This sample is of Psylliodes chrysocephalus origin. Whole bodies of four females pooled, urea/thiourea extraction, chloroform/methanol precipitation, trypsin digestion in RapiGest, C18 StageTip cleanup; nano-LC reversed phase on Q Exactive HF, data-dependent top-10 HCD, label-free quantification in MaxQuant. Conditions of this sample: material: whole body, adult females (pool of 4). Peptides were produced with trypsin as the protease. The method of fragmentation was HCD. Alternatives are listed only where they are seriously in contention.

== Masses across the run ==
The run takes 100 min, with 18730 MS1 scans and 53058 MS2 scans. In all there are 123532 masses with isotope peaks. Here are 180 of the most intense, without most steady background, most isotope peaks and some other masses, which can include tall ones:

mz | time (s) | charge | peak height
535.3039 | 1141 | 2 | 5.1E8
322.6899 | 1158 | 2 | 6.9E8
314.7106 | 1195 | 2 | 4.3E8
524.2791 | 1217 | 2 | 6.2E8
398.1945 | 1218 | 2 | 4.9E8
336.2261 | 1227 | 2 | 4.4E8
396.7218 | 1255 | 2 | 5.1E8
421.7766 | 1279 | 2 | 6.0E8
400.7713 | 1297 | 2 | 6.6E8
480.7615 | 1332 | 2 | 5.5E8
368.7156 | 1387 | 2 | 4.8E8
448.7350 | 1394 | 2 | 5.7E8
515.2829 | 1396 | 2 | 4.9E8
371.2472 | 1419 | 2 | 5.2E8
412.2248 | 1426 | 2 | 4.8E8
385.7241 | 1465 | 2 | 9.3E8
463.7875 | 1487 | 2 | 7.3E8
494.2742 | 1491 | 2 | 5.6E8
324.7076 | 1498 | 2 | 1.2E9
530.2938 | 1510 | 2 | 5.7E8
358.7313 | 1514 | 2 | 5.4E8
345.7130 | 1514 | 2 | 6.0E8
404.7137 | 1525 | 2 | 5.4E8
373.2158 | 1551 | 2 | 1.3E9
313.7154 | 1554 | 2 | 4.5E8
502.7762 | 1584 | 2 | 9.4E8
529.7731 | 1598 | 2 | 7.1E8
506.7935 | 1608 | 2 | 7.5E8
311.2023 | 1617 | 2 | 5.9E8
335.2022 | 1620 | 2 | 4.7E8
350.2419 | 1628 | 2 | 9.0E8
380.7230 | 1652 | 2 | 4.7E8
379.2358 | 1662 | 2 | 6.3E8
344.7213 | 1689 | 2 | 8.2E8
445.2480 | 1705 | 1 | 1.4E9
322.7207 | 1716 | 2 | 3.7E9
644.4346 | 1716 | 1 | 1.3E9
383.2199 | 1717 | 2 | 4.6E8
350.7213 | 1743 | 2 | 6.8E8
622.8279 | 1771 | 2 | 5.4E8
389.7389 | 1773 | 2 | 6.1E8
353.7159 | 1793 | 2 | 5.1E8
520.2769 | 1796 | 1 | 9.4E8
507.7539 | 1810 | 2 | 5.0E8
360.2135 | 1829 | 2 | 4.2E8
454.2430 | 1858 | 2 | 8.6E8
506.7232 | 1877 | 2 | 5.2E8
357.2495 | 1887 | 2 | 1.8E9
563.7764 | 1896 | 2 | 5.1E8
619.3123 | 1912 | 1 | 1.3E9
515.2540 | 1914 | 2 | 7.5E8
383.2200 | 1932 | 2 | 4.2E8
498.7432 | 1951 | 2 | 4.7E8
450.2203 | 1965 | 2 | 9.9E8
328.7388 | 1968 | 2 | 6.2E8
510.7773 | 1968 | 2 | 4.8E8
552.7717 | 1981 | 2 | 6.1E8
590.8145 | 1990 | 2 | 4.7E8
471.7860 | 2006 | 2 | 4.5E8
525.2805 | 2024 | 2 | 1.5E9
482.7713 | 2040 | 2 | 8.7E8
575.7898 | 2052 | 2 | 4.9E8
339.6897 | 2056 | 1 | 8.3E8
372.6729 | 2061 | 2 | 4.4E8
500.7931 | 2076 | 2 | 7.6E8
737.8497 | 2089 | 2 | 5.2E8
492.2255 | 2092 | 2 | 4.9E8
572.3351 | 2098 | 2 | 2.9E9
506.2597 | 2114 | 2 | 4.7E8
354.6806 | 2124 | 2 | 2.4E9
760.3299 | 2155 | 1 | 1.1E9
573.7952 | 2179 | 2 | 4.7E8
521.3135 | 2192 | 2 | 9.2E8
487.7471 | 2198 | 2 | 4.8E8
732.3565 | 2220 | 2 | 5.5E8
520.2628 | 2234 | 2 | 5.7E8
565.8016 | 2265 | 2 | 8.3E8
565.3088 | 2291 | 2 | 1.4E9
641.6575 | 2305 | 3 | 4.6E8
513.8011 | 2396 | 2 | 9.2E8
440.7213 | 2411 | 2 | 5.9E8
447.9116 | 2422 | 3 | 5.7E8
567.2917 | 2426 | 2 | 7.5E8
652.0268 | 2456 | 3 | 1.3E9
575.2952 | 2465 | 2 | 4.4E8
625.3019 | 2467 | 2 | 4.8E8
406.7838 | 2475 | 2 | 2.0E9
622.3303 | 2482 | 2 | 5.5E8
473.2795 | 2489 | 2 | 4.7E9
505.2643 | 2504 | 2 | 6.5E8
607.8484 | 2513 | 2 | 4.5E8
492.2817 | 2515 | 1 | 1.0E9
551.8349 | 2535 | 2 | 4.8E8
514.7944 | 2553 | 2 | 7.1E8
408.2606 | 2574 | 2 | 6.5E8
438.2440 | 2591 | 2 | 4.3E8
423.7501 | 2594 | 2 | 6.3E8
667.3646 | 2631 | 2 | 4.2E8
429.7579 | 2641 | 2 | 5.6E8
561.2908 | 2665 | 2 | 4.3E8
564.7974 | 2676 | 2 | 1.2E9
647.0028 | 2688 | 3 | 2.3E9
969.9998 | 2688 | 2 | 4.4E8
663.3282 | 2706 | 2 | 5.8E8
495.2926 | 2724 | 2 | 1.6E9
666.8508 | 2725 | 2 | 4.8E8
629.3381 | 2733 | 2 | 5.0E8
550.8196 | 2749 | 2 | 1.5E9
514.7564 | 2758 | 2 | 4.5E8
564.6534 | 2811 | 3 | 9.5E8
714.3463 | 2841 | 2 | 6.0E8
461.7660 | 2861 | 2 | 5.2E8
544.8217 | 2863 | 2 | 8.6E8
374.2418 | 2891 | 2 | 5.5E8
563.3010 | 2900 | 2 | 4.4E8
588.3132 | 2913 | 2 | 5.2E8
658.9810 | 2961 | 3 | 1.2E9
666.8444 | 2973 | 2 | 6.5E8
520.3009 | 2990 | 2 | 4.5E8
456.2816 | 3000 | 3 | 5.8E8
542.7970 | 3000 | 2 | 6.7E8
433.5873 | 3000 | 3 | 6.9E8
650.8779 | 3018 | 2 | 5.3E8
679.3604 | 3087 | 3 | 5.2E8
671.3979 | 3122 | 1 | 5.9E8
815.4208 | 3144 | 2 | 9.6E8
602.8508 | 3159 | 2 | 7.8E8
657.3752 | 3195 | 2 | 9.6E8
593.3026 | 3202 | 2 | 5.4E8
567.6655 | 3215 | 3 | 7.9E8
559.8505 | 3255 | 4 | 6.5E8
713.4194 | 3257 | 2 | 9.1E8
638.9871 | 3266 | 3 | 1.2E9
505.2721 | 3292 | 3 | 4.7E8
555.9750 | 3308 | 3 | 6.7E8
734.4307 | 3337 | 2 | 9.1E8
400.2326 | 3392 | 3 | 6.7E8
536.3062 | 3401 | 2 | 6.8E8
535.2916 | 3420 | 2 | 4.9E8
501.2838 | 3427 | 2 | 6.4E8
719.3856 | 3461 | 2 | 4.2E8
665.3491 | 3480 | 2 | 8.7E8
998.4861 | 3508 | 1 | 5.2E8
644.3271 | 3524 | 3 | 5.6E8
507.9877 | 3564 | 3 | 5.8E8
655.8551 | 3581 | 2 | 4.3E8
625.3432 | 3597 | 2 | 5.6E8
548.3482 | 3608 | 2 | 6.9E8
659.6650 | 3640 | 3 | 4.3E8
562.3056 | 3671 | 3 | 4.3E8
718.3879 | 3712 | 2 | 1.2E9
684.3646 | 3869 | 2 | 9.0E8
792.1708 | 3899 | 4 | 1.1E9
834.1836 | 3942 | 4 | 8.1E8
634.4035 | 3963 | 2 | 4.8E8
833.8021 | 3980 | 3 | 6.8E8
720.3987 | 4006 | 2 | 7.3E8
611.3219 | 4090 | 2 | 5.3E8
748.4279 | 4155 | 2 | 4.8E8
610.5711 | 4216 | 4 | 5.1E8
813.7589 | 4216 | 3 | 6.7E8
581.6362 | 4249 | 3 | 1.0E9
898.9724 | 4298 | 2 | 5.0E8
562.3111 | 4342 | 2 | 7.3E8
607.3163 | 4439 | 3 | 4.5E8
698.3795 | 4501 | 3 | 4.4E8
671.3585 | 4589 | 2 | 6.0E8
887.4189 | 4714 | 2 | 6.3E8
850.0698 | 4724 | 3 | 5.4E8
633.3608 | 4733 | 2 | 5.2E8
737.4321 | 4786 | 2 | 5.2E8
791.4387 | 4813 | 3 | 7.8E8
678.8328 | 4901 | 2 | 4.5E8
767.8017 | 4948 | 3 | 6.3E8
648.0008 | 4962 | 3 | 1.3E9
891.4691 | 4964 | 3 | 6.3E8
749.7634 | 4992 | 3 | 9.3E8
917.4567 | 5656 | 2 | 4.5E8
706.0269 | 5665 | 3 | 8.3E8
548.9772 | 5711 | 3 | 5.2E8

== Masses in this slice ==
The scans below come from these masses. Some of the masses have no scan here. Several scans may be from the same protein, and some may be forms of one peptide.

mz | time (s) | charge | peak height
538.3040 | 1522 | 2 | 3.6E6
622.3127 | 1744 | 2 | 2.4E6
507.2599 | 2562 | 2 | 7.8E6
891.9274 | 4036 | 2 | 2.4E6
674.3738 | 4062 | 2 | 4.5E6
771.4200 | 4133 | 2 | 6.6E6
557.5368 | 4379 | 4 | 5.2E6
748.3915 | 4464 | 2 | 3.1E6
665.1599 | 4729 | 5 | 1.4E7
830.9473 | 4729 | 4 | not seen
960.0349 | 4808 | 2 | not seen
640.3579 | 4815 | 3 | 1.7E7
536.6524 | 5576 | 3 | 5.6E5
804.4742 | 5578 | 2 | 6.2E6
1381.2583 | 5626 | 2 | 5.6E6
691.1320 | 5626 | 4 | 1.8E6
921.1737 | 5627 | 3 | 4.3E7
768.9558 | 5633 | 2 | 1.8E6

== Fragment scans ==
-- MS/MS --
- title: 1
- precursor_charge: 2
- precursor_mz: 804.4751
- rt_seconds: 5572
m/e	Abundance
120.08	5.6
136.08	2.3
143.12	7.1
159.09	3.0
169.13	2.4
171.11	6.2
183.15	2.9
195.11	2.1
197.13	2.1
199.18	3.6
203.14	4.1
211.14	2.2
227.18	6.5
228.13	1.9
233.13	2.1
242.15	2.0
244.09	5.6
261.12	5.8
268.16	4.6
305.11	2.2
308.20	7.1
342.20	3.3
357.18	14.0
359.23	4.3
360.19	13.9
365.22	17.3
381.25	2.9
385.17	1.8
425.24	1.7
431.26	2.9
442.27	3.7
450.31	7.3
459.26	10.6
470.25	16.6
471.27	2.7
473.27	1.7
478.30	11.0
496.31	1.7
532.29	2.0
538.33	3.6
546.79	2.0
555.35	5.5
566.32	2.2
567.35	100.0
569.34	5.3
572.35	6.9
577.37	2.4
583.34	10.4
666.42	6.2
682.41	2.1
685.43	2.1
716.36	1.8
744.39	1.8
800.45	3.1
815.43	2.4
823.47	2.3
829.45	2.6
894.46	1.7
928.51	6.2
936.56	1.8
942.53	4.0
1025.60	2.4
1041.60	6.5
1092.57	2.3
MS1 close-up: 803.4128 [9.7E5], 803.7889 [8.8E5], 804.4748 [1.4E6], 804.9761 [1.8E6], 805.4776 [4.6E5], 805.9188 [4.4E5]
Matches:
1) ILDQIPYVVPPLGLA | firm
Source protein: Cytochrome b-c1 complex subunit 8 (PSYICH_LOCUS4723, A0A9P0G8J7)
Identified fragments: y(2) +LA 203.14, y(6) 567.35, y(7) +V 666.42, y(10) +PYV 1025.60, b(2) +IL 227.18, b(3) +D 342.20, b(4) +Q 470.25, b(5) +I 583.34, b(8) +PYV 942.53, b(9) +V 1041.60, y(3)-H2O 242.15, b(5)-NH3 566.32, a(2) 199.18, a(5) 555.35, LG-CO internal 143.12, VP-CO internal 169.13, LG internal 171.11, IP-CO internal 183.15, PP internal 195.11, VP internal 197.13, IP internal 211.14, PY-CO internal 233.13, DQ internal 244.09, PY internal 261.12, PLG internal 268.16, PPL internal 308.20, LDQ internal 357.18, PYV internal 360.19, PPLG internal 365.22, PLGL internal 381.25, PYVV internal 459.26, IPYV internal 473.27, PPLGL internal 478.30, imm. Y 136.08

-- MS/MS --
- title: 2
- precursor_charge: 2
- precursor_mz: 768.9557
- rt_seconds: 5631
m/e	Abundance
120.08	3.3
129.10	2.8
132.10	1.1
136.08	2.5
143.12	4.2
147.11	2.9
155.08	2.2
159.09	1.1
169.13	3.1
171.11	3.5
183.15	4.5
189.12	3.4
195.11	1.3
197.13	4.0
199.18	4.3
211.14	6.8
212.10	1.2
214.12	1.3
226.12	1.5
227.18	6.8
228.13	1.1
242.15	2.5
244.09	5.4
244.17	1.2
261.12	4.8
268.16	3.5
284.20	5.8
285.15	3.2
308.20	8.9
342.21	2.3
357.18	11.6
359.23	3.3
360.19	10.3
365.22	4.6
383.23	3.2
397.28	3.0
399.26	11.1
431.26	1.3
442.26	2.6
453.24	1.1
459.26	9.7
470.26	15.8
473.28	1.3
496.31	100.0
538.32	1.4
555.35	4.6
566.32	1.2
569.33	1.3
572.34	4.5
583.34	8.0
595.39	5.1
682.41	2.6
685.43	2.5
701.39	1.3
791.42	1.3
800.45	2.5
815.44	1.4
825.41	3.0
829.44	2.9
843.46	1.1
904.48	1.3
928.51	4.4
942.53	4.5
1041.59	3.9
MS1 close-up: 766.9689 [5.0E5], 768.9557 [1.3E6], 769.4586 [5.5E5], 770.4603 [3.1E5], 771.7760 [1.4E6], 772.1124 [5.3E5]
Against scan 1, the neutral mass is about 71.04 Da lighter. Shared peaks include that scan's b(2), b(3), b(4), b(5), b(8) and b(9). Moved by the same mass: scan 1's y(2) to 132.10 (y(1) here), y(6) to 496.31 (y(5) here), y(7) to 595.39 (y(6) here).
Matches:
1) ILDQIPYVVPPLGL | firm
Source protein: Cytochrome b-c1 complex subunit 8 (PSYICH_LOCUS4723, A0A9P0G8J7)
Identified fragments: y(1) +L 132.10, y(2) +G 189.12, y(4) +PL 399.26, y(5) +P 496.31, y(6) +V 595.39, b(2) +IL 227.18, b(3) +D 342.21, b(4) +Q 470.26, b(5) +I 583.34, b(7) +PY 843.46, b(8) +V 942.53, b(9) +V 1041.59, y(2)-H2O 171.11, y(3)-H2O 284.20, b(4)-NH3 453.24, b(5)-NH3 566.32, a(2) 199.18, a(4) 442.26, a(5) 555.35, VP-CO internal 169.13, IP-CO internal 183.15, PP internal 195.11, VP internal 197.13, IP internal 211.14, QI internal 242.15, DQ internal 244.09, PY internal 261.12, PLG internal 268.16, PPL internal 308.20, LDQ internal 357.18, PYV internal 360.19, PPLG internal 365.22, PYVV internal 459.26, IPYV internal 473.28, imm. Y 136.08

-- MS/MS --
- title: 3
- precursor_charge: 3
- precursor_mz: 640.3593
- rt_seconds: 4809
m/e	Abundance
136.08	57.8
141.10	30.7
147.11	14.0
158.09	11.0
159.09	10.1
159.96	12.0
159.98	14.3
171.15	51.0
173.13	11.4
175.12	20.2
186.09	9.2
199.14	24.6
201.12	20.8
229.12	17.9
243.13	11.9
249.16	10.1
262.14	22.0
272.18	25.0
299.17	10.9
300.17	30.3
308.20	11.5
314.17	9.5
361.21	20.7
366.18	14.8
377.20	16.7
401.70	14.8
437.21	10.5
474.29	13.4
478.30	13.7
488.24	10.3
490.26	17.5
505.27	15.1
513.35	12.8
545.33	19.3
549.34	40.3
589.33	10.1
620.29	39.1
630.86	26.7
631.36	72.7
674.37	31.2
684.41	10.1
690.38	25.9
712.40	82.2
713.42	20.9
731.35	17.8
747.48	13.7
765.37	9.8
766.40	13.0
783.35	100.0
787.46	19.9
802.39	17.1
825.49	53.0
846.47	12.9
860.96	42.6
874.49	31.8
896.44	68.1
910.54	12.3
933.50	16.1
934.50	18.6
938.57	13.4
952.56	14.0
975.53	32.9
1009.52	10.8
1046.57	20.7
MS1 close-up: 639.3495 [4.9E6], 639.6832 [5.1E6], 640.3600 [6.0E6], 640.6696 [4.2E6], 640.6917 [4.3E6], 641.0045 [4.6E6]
Matches:
1) VVPPLGLAYIIYDQTEK | good
Source protein: Cytochrome b-c1 complex subunit 8 (PSYICH_LOCUS4723, A0A9P0G8J7)
Identified fragments: y(1) +K 147.11, y(3) +TE 377.20, y(4) +Q 505.27, y(5) +D 620.29, y(6) +Y 783.35, y(7) +I 896.44, y(8) +I 1009.52, y(15)++ 860.96, b(2) +VV 199.14, b(8) 747.48, b(9) +Y 910.54, y(4)-NH3 488.24, a(2) 171.15, PPL internal 308.20, PPLGL internal 478.30, PPLGLA internal 549.34, imm. Y 136.08

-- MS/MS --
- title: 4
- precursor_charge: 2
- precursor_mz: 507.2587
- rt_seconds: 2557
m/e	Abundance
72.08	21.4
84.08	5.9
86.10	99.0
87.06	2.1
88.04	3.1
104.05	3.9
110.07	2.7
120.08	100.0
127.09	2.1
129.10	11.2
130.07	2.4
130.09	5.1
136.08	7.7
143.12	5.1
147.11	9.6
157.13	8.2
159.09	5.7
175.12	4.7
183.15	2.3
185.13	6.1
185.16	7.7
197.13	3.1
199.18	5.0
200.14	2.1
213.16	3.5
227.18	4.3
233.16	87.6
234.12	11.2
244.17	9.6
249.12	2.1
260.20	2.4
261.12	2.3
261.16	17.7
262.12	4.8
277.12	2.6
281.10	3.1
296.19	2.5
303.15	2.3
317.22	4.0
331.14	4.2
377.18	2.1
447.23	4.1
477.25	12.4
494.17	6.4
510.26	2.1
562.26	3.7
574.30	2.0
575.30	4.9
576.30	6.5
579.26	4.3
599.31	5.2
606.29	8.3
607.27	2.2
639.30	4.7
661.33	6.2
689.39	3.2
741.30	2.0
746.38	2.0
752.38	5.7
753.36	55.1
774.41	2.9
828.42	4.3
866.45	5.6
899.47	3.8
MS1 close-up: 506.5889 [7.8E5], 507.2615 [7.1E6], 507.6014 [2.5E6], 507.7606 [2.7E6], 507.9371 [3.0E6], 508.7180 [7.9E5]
Matches:
1) FIFEC(cam)GIK | firm
Source protein: Cyclin-Q (PSYICH_LOCUS11229, A0A9P0D3F6)
Identified fragments: y(1) +K 147.11, y(2) +I 260.20, y(3) +G 317.22, y(4) +C(cam) 477.25, y(5) +E 606.29, y(6) +F 753.36, y(6)++ 377.18, y(7) +I 866.45, b(2) +FI 261.16, y(1)-H2O 129.10, y(1)-NH3 130.09, a(2) 233.16, FE-CO internal 249.12, FE internal 277.12, C(cam)GI internal 331.14, FEC(cam)G internal 494.17, imm. K-NH3 84.08, imm. L/I 86.10, imm. F 120.08
Probably mixed in: AKDANVFIVDWNK/3 at m/z 507.27, with b(2) 200.14, y(3) 447.23, y(4) 562.26, b(6) 599.31, y(5) 661.33, b(7) 746.38, y(6) 774.41

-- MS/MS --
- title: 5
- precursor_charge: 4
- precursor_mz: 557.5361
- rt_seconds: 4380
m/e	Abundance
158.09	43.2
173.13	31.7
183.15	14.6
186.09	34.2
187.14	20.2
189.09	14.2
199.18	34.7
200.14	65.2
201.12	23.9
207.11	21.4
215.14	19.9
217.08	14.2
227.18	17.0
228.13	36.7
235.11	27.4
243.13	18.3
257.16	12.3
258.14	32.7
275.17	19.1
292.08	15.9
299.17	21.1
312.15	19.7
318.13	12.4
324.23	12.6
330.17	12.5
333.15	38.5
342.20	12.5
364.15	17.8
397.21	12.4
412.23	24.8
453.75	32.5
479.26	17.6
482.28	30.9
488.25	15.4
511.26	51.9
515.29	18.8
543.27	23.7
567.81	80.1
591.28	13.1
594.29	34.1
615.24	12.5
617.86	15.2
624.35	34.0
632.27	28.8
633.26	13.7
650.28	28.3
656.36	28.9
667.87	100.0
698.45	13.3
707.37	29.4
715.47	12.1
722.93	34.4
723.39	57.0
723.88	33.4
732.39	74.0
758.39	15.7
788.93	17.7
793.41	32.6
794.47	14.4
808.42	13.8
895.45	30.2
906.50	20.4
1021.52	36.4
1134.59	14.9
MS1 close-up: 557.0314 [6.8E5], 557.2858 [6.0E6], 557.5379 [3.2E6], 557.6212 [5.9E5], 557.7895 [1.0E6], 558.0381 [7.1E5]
Matches:
1) NAFSETLESLIDLHLMHQK at M+1 | firm
Source protein: Mitotic spindle assembly checkpoint protein MAD1 (PSYICH_LOCUS10147, A0A9P0D0F3)
Identified fragments: y(2) +QK 275.17, y(3) +H 412.23, y(4) +M 543.27, y(5) +L 656.36, y(6) +H 793.41, y(6)++ 397.21, y(7) +L 906.50, y(7)++ 453.75, y(8) +D 1021.52, y(8)++ 511.26, y(9)++ +I 567.81, y(10)++ +L 624.35, y(11)++ +S 667.87, y(12)++ +E 732.39, y(13)++ +L 788.93, b(2) +NA 186.09, b(3) +F 333.15, b(6) +SET 650.28, y(2)-H2O 257.16, y(2)-NH3 258.14, b(6)-H2O 632.27, a(2) 158.09, SL-CO internal 173.13, TL-CO internal 187.14, SE-CO internal 189.09, LI-CO internal 199.18, SL internal 201.12, FS-CO internal 207.11, TL internal 215.14, SE internal 217.08, LI internal 227.18, FS internal 235.11, LE internal 243.13, LES-H2O internal 312.15, SET internal 318.13, LES internal 330.17, LID internal 342.20, FSE internal 364.15, IDLH internal 479.26

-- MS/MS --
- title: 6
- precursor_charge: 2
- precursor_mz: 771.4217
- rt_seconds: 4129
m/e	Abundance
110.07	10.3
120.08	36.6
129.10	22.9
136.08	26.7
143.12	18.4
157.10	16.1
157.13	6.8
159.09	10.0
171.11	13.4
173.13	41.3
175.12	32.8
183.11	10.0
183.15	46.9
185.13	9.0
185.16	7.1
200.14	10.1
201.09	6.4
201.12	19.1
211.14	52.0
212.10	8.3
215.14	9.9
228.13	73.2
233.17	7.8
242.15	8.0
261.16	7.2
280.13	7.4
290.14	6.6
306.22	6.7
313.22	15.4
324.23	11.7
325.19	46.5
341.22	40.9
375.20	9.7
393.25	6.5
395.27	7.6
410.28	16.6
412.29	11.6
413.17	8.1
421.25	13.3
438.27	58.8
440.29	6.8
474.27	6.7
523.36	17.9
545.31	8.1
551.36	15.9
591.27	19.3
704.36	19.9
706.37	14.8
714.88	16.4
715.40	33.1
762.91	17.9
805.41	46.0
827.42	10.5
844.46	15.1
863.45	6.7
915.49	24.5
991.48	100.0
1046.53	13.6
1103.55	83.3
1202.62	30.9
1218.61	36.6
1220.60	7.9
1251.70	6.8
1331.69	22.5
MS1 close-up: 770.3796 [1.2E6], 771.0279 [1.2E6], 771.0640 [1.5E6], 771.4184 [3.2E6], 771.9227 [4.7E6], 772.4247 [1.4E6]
Matches:
1) LPLNIWTLSEAER | firm
Source protein: Ribosomal protein L55 (PSYICH_LOCUS11129, A0A9P0D6M2)
Identified fragments: y(1) +R 175.12, y(3) +AE 375.20, y(5) +SE 591.27, y(6) +L 704.36, y(7) +T 805.41, y(8) +W 991.48, y(10) +NI 1218.61, y(11) +L 1331.69, y(12)++ +P 714.88, b(2) +LP 211.14, b(3) +L 324.23, b(4) +N 438.27, b(5) +I 551.36, y(12)-NH3++ 706.37, b(3)-H2O 306.22, b(4)-NH3 421.25, a(2) 183.15, a(4) 410.28, a(5) 523.36, prec-NH3++ 762.91, LS-CO internal 173.13, LS-H2O internal 183.11, LN-CO internal 200.14, LS internal 201.12, TL internal 215.14, LN internal 228.13, PLN internal 325.19, LNI internal 341.22, imm. W 159.09

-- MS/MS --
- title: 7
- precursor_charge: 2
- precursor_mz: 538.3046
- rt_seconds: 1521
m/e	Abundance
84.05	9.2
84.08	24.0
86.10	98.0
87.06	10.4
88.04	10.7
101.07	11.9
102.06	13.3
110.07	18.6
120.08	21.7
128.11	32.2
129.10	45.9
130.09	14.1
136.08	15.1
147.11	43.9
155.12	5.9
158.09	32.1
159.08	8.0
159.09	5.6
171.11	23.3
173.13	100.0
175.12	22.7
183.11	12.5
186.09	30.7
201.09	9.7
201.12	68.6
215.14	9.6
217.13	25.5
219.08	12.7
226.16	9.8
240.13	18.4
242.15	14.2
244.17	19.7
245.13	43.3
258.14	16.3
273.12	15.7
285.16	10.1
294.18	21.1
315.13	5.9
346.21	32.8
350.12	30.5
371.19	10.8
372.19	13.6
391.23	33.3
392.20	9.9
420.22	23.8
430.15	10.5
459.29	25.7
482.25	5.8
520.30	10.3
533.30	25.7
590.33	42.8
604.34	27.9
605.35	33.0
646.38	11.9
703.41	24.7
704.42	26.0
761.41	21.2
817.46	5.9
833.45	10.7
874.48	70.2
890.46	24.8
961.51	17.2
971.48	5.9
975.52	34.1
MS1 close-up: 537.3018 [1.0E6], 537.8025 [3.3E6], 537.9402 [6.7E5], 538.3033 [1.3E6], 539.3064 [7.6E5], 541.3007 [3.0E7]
Matches:
1) VTGNIMLAQK at M+1 | good
Source protein: Peroxisomal multifunctional enzyme type 2 (PSYICH_LOCUS8535, A0A9P0GF57)
Identified fragments: y(1) +K 147.11, y(3) +AQ 346.21, y(4) +L 459.29, y(5) +M 590.33, y(6) +I 703.41, y(7) +N 817.46, y(8) +G 874.48, y(9) +T 975.52, b(2) +VT 201.12, b(3) +G 258.14, b(4) +N 372.19, y(1)-H2O 129.10, y(1)-NH3 130.09, b(2)-H2O 183.11, b(3)-H2O 240.13, a(2) 173.13, TG internal 159.08, TGN internal 273.12, GNI internal 285.16, imm. Q-NH3 84.05, imm. K-NH3 84.08, imm. L/I 86.10, imm. N 87.06, imm. Q 101.07, y(6) iso1 704.42

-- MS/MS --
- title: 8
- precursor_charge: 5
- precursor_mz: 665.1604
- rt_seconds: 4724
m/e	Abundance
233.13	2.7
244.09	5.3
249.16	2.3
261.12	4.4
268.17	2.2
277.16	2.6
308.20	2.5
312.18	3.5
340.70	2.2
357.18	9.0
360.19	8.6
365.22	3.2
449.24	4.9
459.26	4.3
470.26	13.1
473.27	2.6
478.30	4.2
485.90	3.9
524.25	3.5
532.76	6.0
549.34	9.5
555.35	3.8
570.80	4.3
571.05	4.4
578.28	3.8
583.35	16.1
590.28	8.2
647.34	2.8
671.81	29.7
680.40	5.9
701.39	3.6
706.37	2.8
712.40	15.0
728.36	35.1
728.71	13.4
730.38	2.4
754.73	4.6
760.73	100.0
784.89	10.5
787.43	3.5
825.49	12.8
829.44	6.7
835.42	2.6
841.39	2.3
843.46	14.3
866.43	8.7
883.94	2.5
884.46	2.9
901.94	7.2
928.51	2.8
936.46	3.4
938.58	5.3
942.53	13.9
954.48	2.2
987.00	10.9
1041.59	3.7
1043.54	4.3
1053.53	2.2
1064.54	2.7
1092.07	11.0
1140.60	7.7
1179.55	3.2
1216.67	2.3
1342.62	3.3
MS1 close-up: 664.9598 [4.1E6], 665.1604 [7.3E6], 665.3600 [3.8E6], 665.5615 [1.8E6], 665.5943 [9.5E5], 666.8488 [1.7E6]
Matches:
1) ILDQIPYVVPPLGLAYIIYDQTEKEHHR at M+1 | firm
Source protein: Cytochrome b-c1 complex subunit 8 (PSYICH_LOCUS4723, A0A9P0G8J7)
Identified fragments: y(2) +HR 312.18, y(3) +H 449.24, y(4) +E 578.28, y(5) +K 706.37, y(6) +E 835.42, y(7) +T 936.46, y(8)++ +Q 532.76, y(9) +D 1179.55, y(9)++ 590.28, y(10) +Y 1342.62, y(10)++ 671.81, y(11)++ +I 728.36, y(11)+++ 485.90, y(12)++ +I 784.89, y(13)++ +Y 866.43, y(14)++ +A 901.94, y(16)++ +GL 987.00, y(17)++ +L 1043.54, y(18)++ +P 1092.07, y(19)++ +P 1140.60, y(19)+++ 760.73, b(4) 470.26, b(5) +I 583.35, b(6) +P 680.40, b(7) +Y 843.46, b(8) +V 942.53, b(9) +V 1041.59, y(8)-NH3++ 524.25, a(5) 555.35, PY-CO internal 233.13, DQ internal 244.09, YI-CO internal 249.16, PY internal 261.12, PLG internal 268.17, YI internal 277.16, PPL internal 308.20, LDQ internal 357.18, PYV internal 360.19, PPLG internal 365.22, PYVV internal 459.26, IPYV internal 473.27, PPLGL internal 478.30, PPLGLA internal 549.34

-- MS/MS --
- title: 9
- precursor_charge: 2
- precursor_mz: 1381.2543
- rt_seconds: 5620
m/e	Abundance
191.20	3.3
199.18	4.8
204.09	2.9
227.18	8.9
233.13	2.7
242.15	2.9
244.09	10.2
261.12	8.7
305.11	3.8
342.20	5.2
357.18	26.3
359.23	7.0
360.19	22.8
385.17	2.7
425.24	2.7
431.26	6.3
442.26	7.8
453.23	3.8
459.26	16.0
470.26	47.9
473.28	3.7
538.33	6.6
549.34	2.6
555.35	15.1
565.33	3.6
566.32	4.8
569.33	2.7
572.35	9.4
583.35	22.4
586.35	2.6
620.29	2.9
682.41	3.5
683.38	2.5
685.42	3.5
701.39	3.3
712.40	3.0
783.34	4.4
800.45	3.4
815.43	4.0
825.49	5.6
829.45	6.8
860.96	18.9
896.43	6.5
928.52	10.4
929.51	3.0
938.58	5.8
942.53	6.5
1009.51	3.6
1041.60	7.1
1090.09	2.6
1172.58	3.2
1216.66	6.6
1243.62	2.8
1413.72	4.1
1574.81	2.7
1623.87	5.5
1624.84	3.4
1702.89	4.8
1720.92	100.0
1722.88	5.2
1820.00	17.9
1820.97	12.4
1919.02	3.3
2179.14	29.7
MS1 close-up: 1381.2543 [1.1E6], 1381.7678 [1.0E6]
Against scan 3, this peptide measures about 842.44 Da heavier. Recurring here: scan 3's y(5), y(6), y(7), y(8) and y(15)++. Shifted by that mass: that scan's b(2) to 1041.60 (b(9) here).
Matches:
1) ILDQIPYVVPPLGLAYIIYDQTEK | firm
Source protein: Cytochrome b-c1 complex subunit 8 (PSYICH_LOCUS4723, A0A9P0G8J7)
Identified fragments: y(5) 620.29, y(6) +Y 783.34, y(7) +I 896.43, y(8) +I 1009.51, y(9) +Y 1172.58, y(10) +A 1243.62, y(12) +GL 1413.72, y(14) +PL 1623.87, y(15) +P 1720.92, y(15)++ 860.96, y(16) +V 1820.00, y(19) +PYV 2179.14, y(19)++ 1090.09, b(2) +IL 227.18, b(3) +D 342.20, b(4) +Q 470.26, b(5) +I 583.35, b(8) +PYV 942.53, b(9) +V 1041.60, y(15)-H2O 1702.89, b(4)-NH3 453.23, b(5)-H2O 565.33, b(5)-NH3 566.32, a(2) 199.18, a(4) 442.26, a(5) 555.35, PY-CO internal 233.13, QI internal 242.15, DQ internal 244.09, PY internal 261.12, LDQ internal 357.18, PYV internal 360.19, PYVV internal 459.26, IPYV internal 473.28, PPLGLA internal 549.34

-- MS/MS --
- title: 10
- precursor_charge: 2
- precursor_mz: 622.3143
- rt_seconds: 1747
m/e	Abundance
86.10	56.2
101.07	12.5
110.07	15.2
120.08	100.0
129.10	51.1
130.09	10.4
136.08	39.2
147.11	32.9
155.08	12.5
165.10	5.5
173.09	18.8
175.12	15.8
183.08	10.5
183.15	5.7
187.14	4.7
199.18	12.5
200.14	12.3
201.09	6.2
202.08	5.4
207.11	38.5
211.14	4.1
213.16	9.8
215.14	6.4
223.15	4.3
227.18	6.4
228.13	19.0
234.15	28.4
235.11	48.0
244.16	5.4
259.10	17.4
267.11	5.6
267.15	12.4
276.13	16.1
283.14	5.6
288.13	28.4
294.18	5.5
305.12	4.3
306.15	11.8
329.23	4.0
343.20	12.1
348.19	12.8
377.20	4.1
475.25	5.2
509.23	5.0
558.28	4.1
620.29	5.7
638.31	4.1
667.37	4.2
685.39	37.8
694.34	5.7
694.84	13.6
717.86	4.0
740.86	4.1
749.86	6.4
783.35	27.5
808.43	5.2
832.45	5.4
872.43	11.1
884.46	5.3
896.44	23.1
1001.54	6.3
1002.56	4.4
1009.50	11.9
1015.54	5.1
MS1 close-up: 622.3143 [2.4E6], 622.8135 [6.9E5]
Relative to scan 3, this peptide measures about 675.44 Da lighter. Recurring here: that scan's y(1), y(3), y(5), y(6), y(7) and y(8).
Matches:
1) AYIIYDQTEK | firm
Source protein: Cytochrome b-c1 complex subunit 8 (PSYICH_LOCUS4723, A0A9P0G8J7)
Identified fragments: y(1) +K 147.11, y(3) +TE 377.20, y(5) +DQ 620.29, y(6) +Y 783.35, y(7) +I 896.44, y(8) +I 1009.50, b(2) +AY 235.11, b(3) +I 348.19, y(1)-H2O 129.10, y(1)-NH3 130.09, a(2) 207.11, imm. L/I 86.10, imm. Q 101.07, imm. Y 136.08

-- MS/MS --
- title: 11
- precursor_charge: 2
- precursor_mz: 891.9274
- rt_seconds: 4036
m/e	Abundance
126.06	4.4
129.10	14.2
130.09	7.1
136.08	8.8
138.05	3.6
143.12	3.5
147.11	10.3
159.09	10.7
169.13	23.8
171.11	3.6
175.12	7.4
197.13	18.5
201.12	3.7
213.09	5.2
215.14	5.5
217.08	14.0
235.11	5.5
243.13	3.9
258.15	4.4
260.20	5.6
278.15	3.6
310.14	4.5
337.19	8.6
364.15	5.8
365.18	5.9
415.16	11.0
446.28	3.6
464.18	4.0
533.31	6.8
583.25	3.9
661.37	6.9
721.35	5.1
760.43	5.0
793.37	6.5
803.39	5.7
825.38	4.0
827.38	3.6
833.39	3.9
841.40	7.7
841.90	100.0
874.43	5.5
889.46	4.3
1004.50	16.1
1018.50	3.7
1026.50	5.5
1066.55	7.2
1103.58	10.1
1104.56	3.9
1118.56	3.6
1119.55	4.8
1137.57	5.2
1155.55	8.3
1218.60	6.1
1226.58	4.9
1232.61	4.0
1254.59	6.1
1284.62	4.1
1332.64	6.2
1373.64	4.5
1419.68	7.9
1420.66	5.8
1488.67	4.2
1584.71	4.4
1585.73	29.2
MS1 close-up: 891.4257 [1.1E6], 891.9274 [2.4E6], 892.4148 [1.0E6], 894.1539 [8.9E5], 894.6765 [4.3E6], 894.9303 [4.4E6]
Matches:
1) VPPDFAETVELC(cam)FEK at M+2 | fair
Source protein: Amino acid transporter transmembrane domain-containing protein (PSYICH_LOCUS1111, A0A9P0CFM4), if the peptide is right
Identified fragments: y(1) +K 147.11, y(4) +C(cam)FE 583.25, y(6) +EL 825.38, y(13) 1584.71, b(2) +VP 197.13, y(1)-H2O 129.10, y(1)-NH3 130.09, y(2)-H2O 258.15, a(2) 169.13

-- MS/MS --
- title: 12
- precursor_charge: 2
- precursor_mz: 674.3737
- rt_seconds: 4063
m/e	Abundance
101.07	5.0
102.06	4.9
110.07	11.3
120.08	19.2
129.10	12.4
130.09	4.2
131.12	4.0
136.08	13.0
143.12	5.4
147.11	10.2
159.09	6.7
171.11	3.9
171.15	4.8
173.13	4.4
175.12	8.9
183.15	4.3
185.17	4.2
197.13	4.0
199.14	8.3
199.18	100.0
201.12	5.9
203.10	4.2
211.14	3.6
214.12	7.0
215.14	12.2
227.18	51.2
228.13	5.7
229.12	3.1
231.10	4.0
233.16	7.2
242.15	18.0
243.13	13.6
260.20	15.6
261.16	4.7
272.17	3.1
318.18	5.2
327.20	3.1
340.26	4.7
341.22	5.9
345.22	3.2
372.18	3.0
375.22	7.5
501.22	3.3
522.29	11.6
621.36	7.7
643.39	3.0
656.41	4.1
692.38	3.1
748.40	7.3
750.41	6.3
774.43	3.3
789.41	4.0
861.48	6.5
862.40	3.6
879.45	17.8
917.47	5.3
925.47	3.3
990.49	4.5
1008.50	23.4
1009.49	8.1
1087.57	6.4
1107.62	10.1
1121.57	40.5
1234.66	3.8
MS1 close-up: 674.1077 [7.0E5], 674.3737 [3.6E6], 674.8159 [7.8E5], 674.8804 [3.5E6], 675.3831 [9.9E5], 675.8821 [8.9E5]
Matches:
1) LILEEEVFDLK | firm
Source protein: Mitotic spindle assembly checkpoint protein MAD1 (PSYICH_LOCUS10147, A0A9P0D0F3)
Identified fragments: y(1) +K 147.11, y(2) +L 260.20, y(3) +D 375.22, y(4) +F 522.29, y(5) +V 621.36, y(6) +E 750.41, y(7) +E 879.45, y(9) +LE 1121.57, y(10) +I 1234.66, b(2) +LI 227.18, b(3) +L 340.26, y(1)-H2O 129.10, y(1)-NH3 130.09, y(8)-H2O 990.49, a(2) 199.18, EV-CO internal 201.12, LE-CO internal 215.14, EV internal 229.12, LE internal 243.13, LEE internal 372.18, LEEE internal 501.22, imm. E 102.06, imm. F 120.08
Probably mixed in: IQVFIAEYLPR/2 at m/z 674.89, with y(1) 175.12, b(2) 242.15, y(2) 272.17, b(3) 341.22, y(6) 748.40, y(7) 861.48, y(9) 1107.62

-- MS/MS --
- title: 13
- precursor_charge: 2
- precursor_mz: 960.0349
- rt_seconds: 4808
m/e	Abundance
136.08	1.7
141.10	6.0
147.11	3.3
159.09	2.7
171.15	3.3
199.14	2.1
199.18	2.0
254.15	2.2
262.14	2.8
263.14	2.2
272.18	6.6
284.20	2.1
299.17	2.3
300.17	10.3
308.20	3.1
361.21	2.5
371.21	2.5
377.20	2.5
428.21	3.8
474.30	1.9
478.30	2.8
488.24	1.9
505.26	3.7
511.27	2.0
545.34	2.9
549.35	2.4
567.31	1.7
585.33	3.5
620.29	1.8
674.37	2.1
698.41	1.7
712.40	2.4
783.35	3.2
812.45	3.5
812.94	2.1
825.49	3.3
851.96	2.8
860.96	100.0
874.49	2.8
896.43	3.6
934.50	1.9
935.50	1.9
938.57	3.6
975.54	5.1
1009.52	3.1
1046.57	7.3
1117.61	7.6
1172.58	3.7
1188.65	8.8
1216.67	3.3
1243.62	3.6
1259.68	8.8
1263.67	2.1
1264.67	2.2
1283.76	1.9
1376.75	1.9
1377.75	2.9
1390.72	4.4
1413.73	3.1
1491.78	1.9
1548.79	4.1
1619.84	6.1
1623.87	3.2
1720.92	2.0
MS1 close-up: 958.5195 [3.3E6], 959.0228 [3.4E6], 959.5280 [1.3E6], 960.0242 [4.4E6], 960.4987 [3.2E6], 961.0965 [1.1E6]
The same neutral mass as scan 3, in a different charge state and at about the same time. The peaks in common include that scan's y(1), y(3), y(4), y(5), y(6), y(7), y(8) and y(15)++.
Matches:
1) VVPPLGLAYIIYDQTEK | firm
Source protein: Cytochrome b-c1 complex subunit 8 (PSYICH_LOCUS4723, A0A9P0G8J7)
Identified fragments: y(1) +K 147.11, y(3) +TE 377.20, y(4) +Q 505.26, y(5) +D 620.29, y(6) +Y 783.35, y(7) +I 896.43, y(8) +I 1009.52, y(9) +Y 1172.58, y(10) +A 1243.62, y(12) +GL 1413.73, y(14) +PL 1623.87, y(15) +P 1720.92, y(15)++ 860.96, b(2) +VV 199.14, y(4)-NH3 488.24, y(15)-H2O++ 851.96, a(2) 171.15, LGL internal 284.20, PPL internal 308.20, PPLGL internal 478.30, imm. Y 136.08

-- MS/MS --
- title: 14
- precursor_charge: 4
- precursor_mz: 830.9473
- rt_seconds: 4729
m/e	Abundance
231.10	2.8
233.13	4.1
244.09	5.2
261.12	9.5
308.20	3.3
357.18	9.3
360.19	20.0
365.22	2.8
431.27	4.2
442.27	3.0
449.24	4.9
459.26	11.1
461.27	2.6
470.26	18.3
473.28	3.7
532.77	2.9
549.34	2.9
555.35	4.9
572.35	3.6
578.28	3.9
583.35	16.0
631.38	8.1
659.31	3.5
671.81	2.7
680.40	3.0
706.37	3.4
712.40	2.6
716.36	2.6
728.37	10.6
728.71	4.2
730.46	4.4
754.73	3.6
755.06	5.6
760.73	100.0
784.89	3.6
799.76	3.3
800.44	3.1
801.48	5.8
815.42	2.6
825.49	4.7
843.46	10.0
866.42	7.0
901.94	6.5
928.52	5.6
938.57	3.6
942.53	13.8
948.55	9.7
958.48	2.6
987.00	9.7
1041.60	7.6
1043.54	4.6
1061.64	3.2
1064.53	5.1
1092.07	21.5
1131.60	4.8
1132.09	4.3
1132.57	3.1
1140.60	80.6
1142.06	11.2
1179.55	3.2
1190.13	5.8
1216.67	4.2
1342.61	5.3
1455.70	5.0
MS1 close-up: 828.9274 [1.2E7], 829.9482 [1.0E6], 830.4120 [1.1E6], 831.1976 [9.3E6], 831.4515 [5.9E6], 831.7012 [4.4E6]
Compared with scan 9, the neutral mass is about 559.27 Da heavier. The peaks in common include that scan's b(4), b(5), b(8) and b(9). Shifted by that mass, divided by the ion's charge: that scan's y(5) to 1179.55 (y(9) here), y(6) to 1342.61 (y(10) here), y(7) to 1455.70 (y(11) here), y(15)++ to 1140.60 (y(19)++ here).
Matches:
1) ILDQIPYVVPPLGLAYIIYDQTEKEHHR | firm
Source protein: Cytochrome b-c1 complex subunit 8 (PSYICH_LOCUS4723, A0A9P0G8J7)
Identified fragments: y(3) +HHR 449.24, y(4) +E 578.28, y(5) +K 706.37, y(8) +QTE 1064.53, y(8)++ 532.77, y(9) +D 1179.55, y(10) +Y 1342.61, y(10)++ 671.81, y(11) +I 1455.70, y(12)++ +I 784.89, y(13)++ +Y 866.42, y(14)++ +A 901.94, y(15)++ +L 958.48, y(16)++ +G 987.00, y(17)++ +L 1043.54, y(18)++ +P 1092.07, y(19)++ +P 1140.60, y(19)+++ 760.73, y(20)++ +V 1190.13, b(4) 470.26, b(5) +I 583.35, b(6) +P 680.40, b(7) +Y 843.46, b(8) +V 942.53, b(9) +V 1041.60, y(19)-NH3++ 1132.09, a(4) 442.27, a(5) 555.35, TE internal 231.10, PY-CO internal 233.13, DQ internal 244.09, PY internal 261.12, PPL internal 308.20, LDQ internal 357.18, PYV internal 360.19, PPLG internal 365.22, PYVV internal 459.26, IPYV internal 473.28, PPLGLA internal 549.34

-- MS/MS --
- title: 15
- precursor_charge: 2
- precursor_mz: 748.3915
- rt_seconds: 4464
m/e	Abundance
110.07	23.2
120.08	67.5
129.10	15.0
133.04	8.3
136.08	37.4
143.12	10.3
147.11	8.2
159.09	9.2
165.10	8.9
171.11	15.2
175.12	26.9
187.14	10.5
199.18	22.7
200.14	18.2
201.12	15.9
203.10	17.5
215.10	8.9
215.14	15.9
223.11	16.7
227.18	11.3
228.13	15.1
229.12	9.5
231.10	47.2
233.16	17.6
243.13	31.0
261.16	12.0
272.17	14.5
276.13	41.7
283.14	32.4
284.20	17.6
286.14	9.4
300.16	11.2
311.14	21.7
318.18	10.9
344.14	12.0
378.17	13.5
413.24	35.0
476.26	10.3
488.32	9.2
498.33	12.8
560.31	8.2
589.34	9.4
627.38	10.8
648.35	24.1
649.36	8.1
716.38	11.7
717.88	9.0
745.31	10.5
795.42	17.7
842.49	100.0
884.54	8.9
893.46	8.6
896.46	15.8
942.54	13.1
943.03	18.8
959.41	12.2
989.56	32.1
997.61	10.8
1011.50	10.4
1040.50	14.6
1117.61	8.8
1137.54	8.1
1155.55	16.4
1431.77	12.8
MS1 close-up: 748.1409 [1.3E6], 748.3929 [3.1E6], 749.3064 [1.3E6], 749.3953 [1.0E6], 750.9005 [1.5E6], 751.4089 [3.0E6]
Matches:
1) TEFQFPGVLGFPR at M+1 | firm
Source protein: Uncharacterized protein (PSYICH_LOCUS6999, A0A9P0GD67)
Identified fragments: y(1) +R 175.12, y(2) +P 272.17, y(4) +GF 476.26, y(5) +L 589.34, y(8) +PGV 842.49, y(9) +F 989.56, y(10) +Q 1117.61, b(2) +TE 231.10, b(3) +F 378.17, y(8)-NH3++ 413.24, a(2) 203.10, LGF internal 318.18, imm. F 120.08

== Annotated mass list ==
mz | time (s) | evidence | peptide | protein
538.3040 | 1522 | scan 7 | VTGNIMLAQK at M+1 | Peroxisomal multifunctional enzyme type 2 (A0A9P0GF57)
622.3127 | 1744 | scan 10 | AYIIYDQTEK | Cytochrome b-c1 complex subunit 8 (A0A9P0G8J7)
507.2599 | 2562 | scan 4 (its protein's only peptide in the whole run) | FIFEC(cam)GIK | Cyclin-Q (A0A9P0D3F6) (rests on one peptide)
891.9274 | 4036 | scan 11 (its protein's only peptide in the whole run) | VPPDFAETVELC(cam)FEK at M+2 (uncertain) | Amino acid transporter transmembrane domain-containing protein (A0A9P0CFM4), if the peptide is right (rests on one peptide)
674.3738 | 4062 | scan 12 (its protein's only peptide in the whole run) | LILEEEVFDLK | Mitotic spindle assembly checkpoint protein MAD1 (A0A9P0D0F3) (rests on one peptide)
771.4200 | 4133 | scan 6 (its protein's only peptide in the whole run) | LPLNIWTLSEAER | Ribosomal protein L55 (A0A9P0D6M2) (rests on one peptide)
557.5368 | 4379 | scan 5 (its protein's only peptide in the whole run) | NAFSETLESLIDLHLMHQK at M+1 | Mitotic spindle assembly checkpoint protein MAD1 (A0A9P0D0F3) (rests on one peptide)
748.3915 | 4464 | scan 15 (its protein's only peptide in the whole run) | TEFQFPGVLGFPR at M+1 | Uncharacterized protein (A0A9P0GD67) (rests on one peptide)
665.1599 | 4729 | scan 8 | ILDQIPYVVPPLGLAYIIYDQTEKEHHR at M+1 | Cytochrome b-c1 complex subunit 8 (A0A9P0G8J7)
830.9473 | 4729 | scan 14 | ILDQIPYVVPPLGLAYIIYDQTEKEHHR | Cytochrome b-c1 complex subunit 8 (A0A9P0G8J7)
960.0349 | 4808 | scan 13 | VVPPLGLAYIIYDQTEK | Cytochrome b-c1 complex subunit 8 (A0A9P0G8J7)
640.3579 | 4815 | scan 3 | VVPPLGLAYIIYDQTEK | Cytochrome b-c1 complex subunit 8 (A0A9P0G8J7)
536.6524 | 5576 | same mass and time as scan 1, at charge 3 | ILDQIPYVVPPLGLA | Cytochrome b-c1 complex subunit 8 (A0A9P0G8J7)
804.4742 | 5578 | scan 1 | ILDQIPYVVPPLGLA | Cytochrome b-c1 complex subunit 8 (A0A9P0G8J7)
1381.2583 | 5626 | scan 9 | ILDQIPYVVPPLGLAYIIYDQTEK | Cytochrome b-c1 complex subunit 8 (A0A9P0G8J7)
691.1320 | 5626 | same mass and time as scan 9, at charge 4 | ILDQIPYVVPPLGLAYIIYDQTEK | Cytochrome b-c1 complex subunit 8 (A0A9P0G8J7)
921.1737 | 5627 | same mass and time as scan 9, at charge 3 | ILDQIPYVVPPLGLAYIIYDQTEK | Cytochrome b-c1 complex subunit 8 (A0A9P0G8J7)
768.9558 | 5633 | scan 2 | ILDQIPYVVPPLGL | Cytochrome b-c1 complex subunit 8 (A0A9P0G8J7)

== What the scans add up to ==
- Scans 1, 2, 3, 8, 9, 10, 13 and 14: 6 peptides of Cytochrome b-c1 complex subunit 8 (PSYICH_LOCUS4723, A0A9P0G8J7). These scans cover residues 42-69 of its 82 residues.
- Scans 5 and 12: 2 peptides of Mitotic spindle assembly checkpoint protein MAD1 (PSYICH_LOCUS10147, A0A9P0D0F3). These scans cover residues 301-311 and 688-706 of its 729 residues.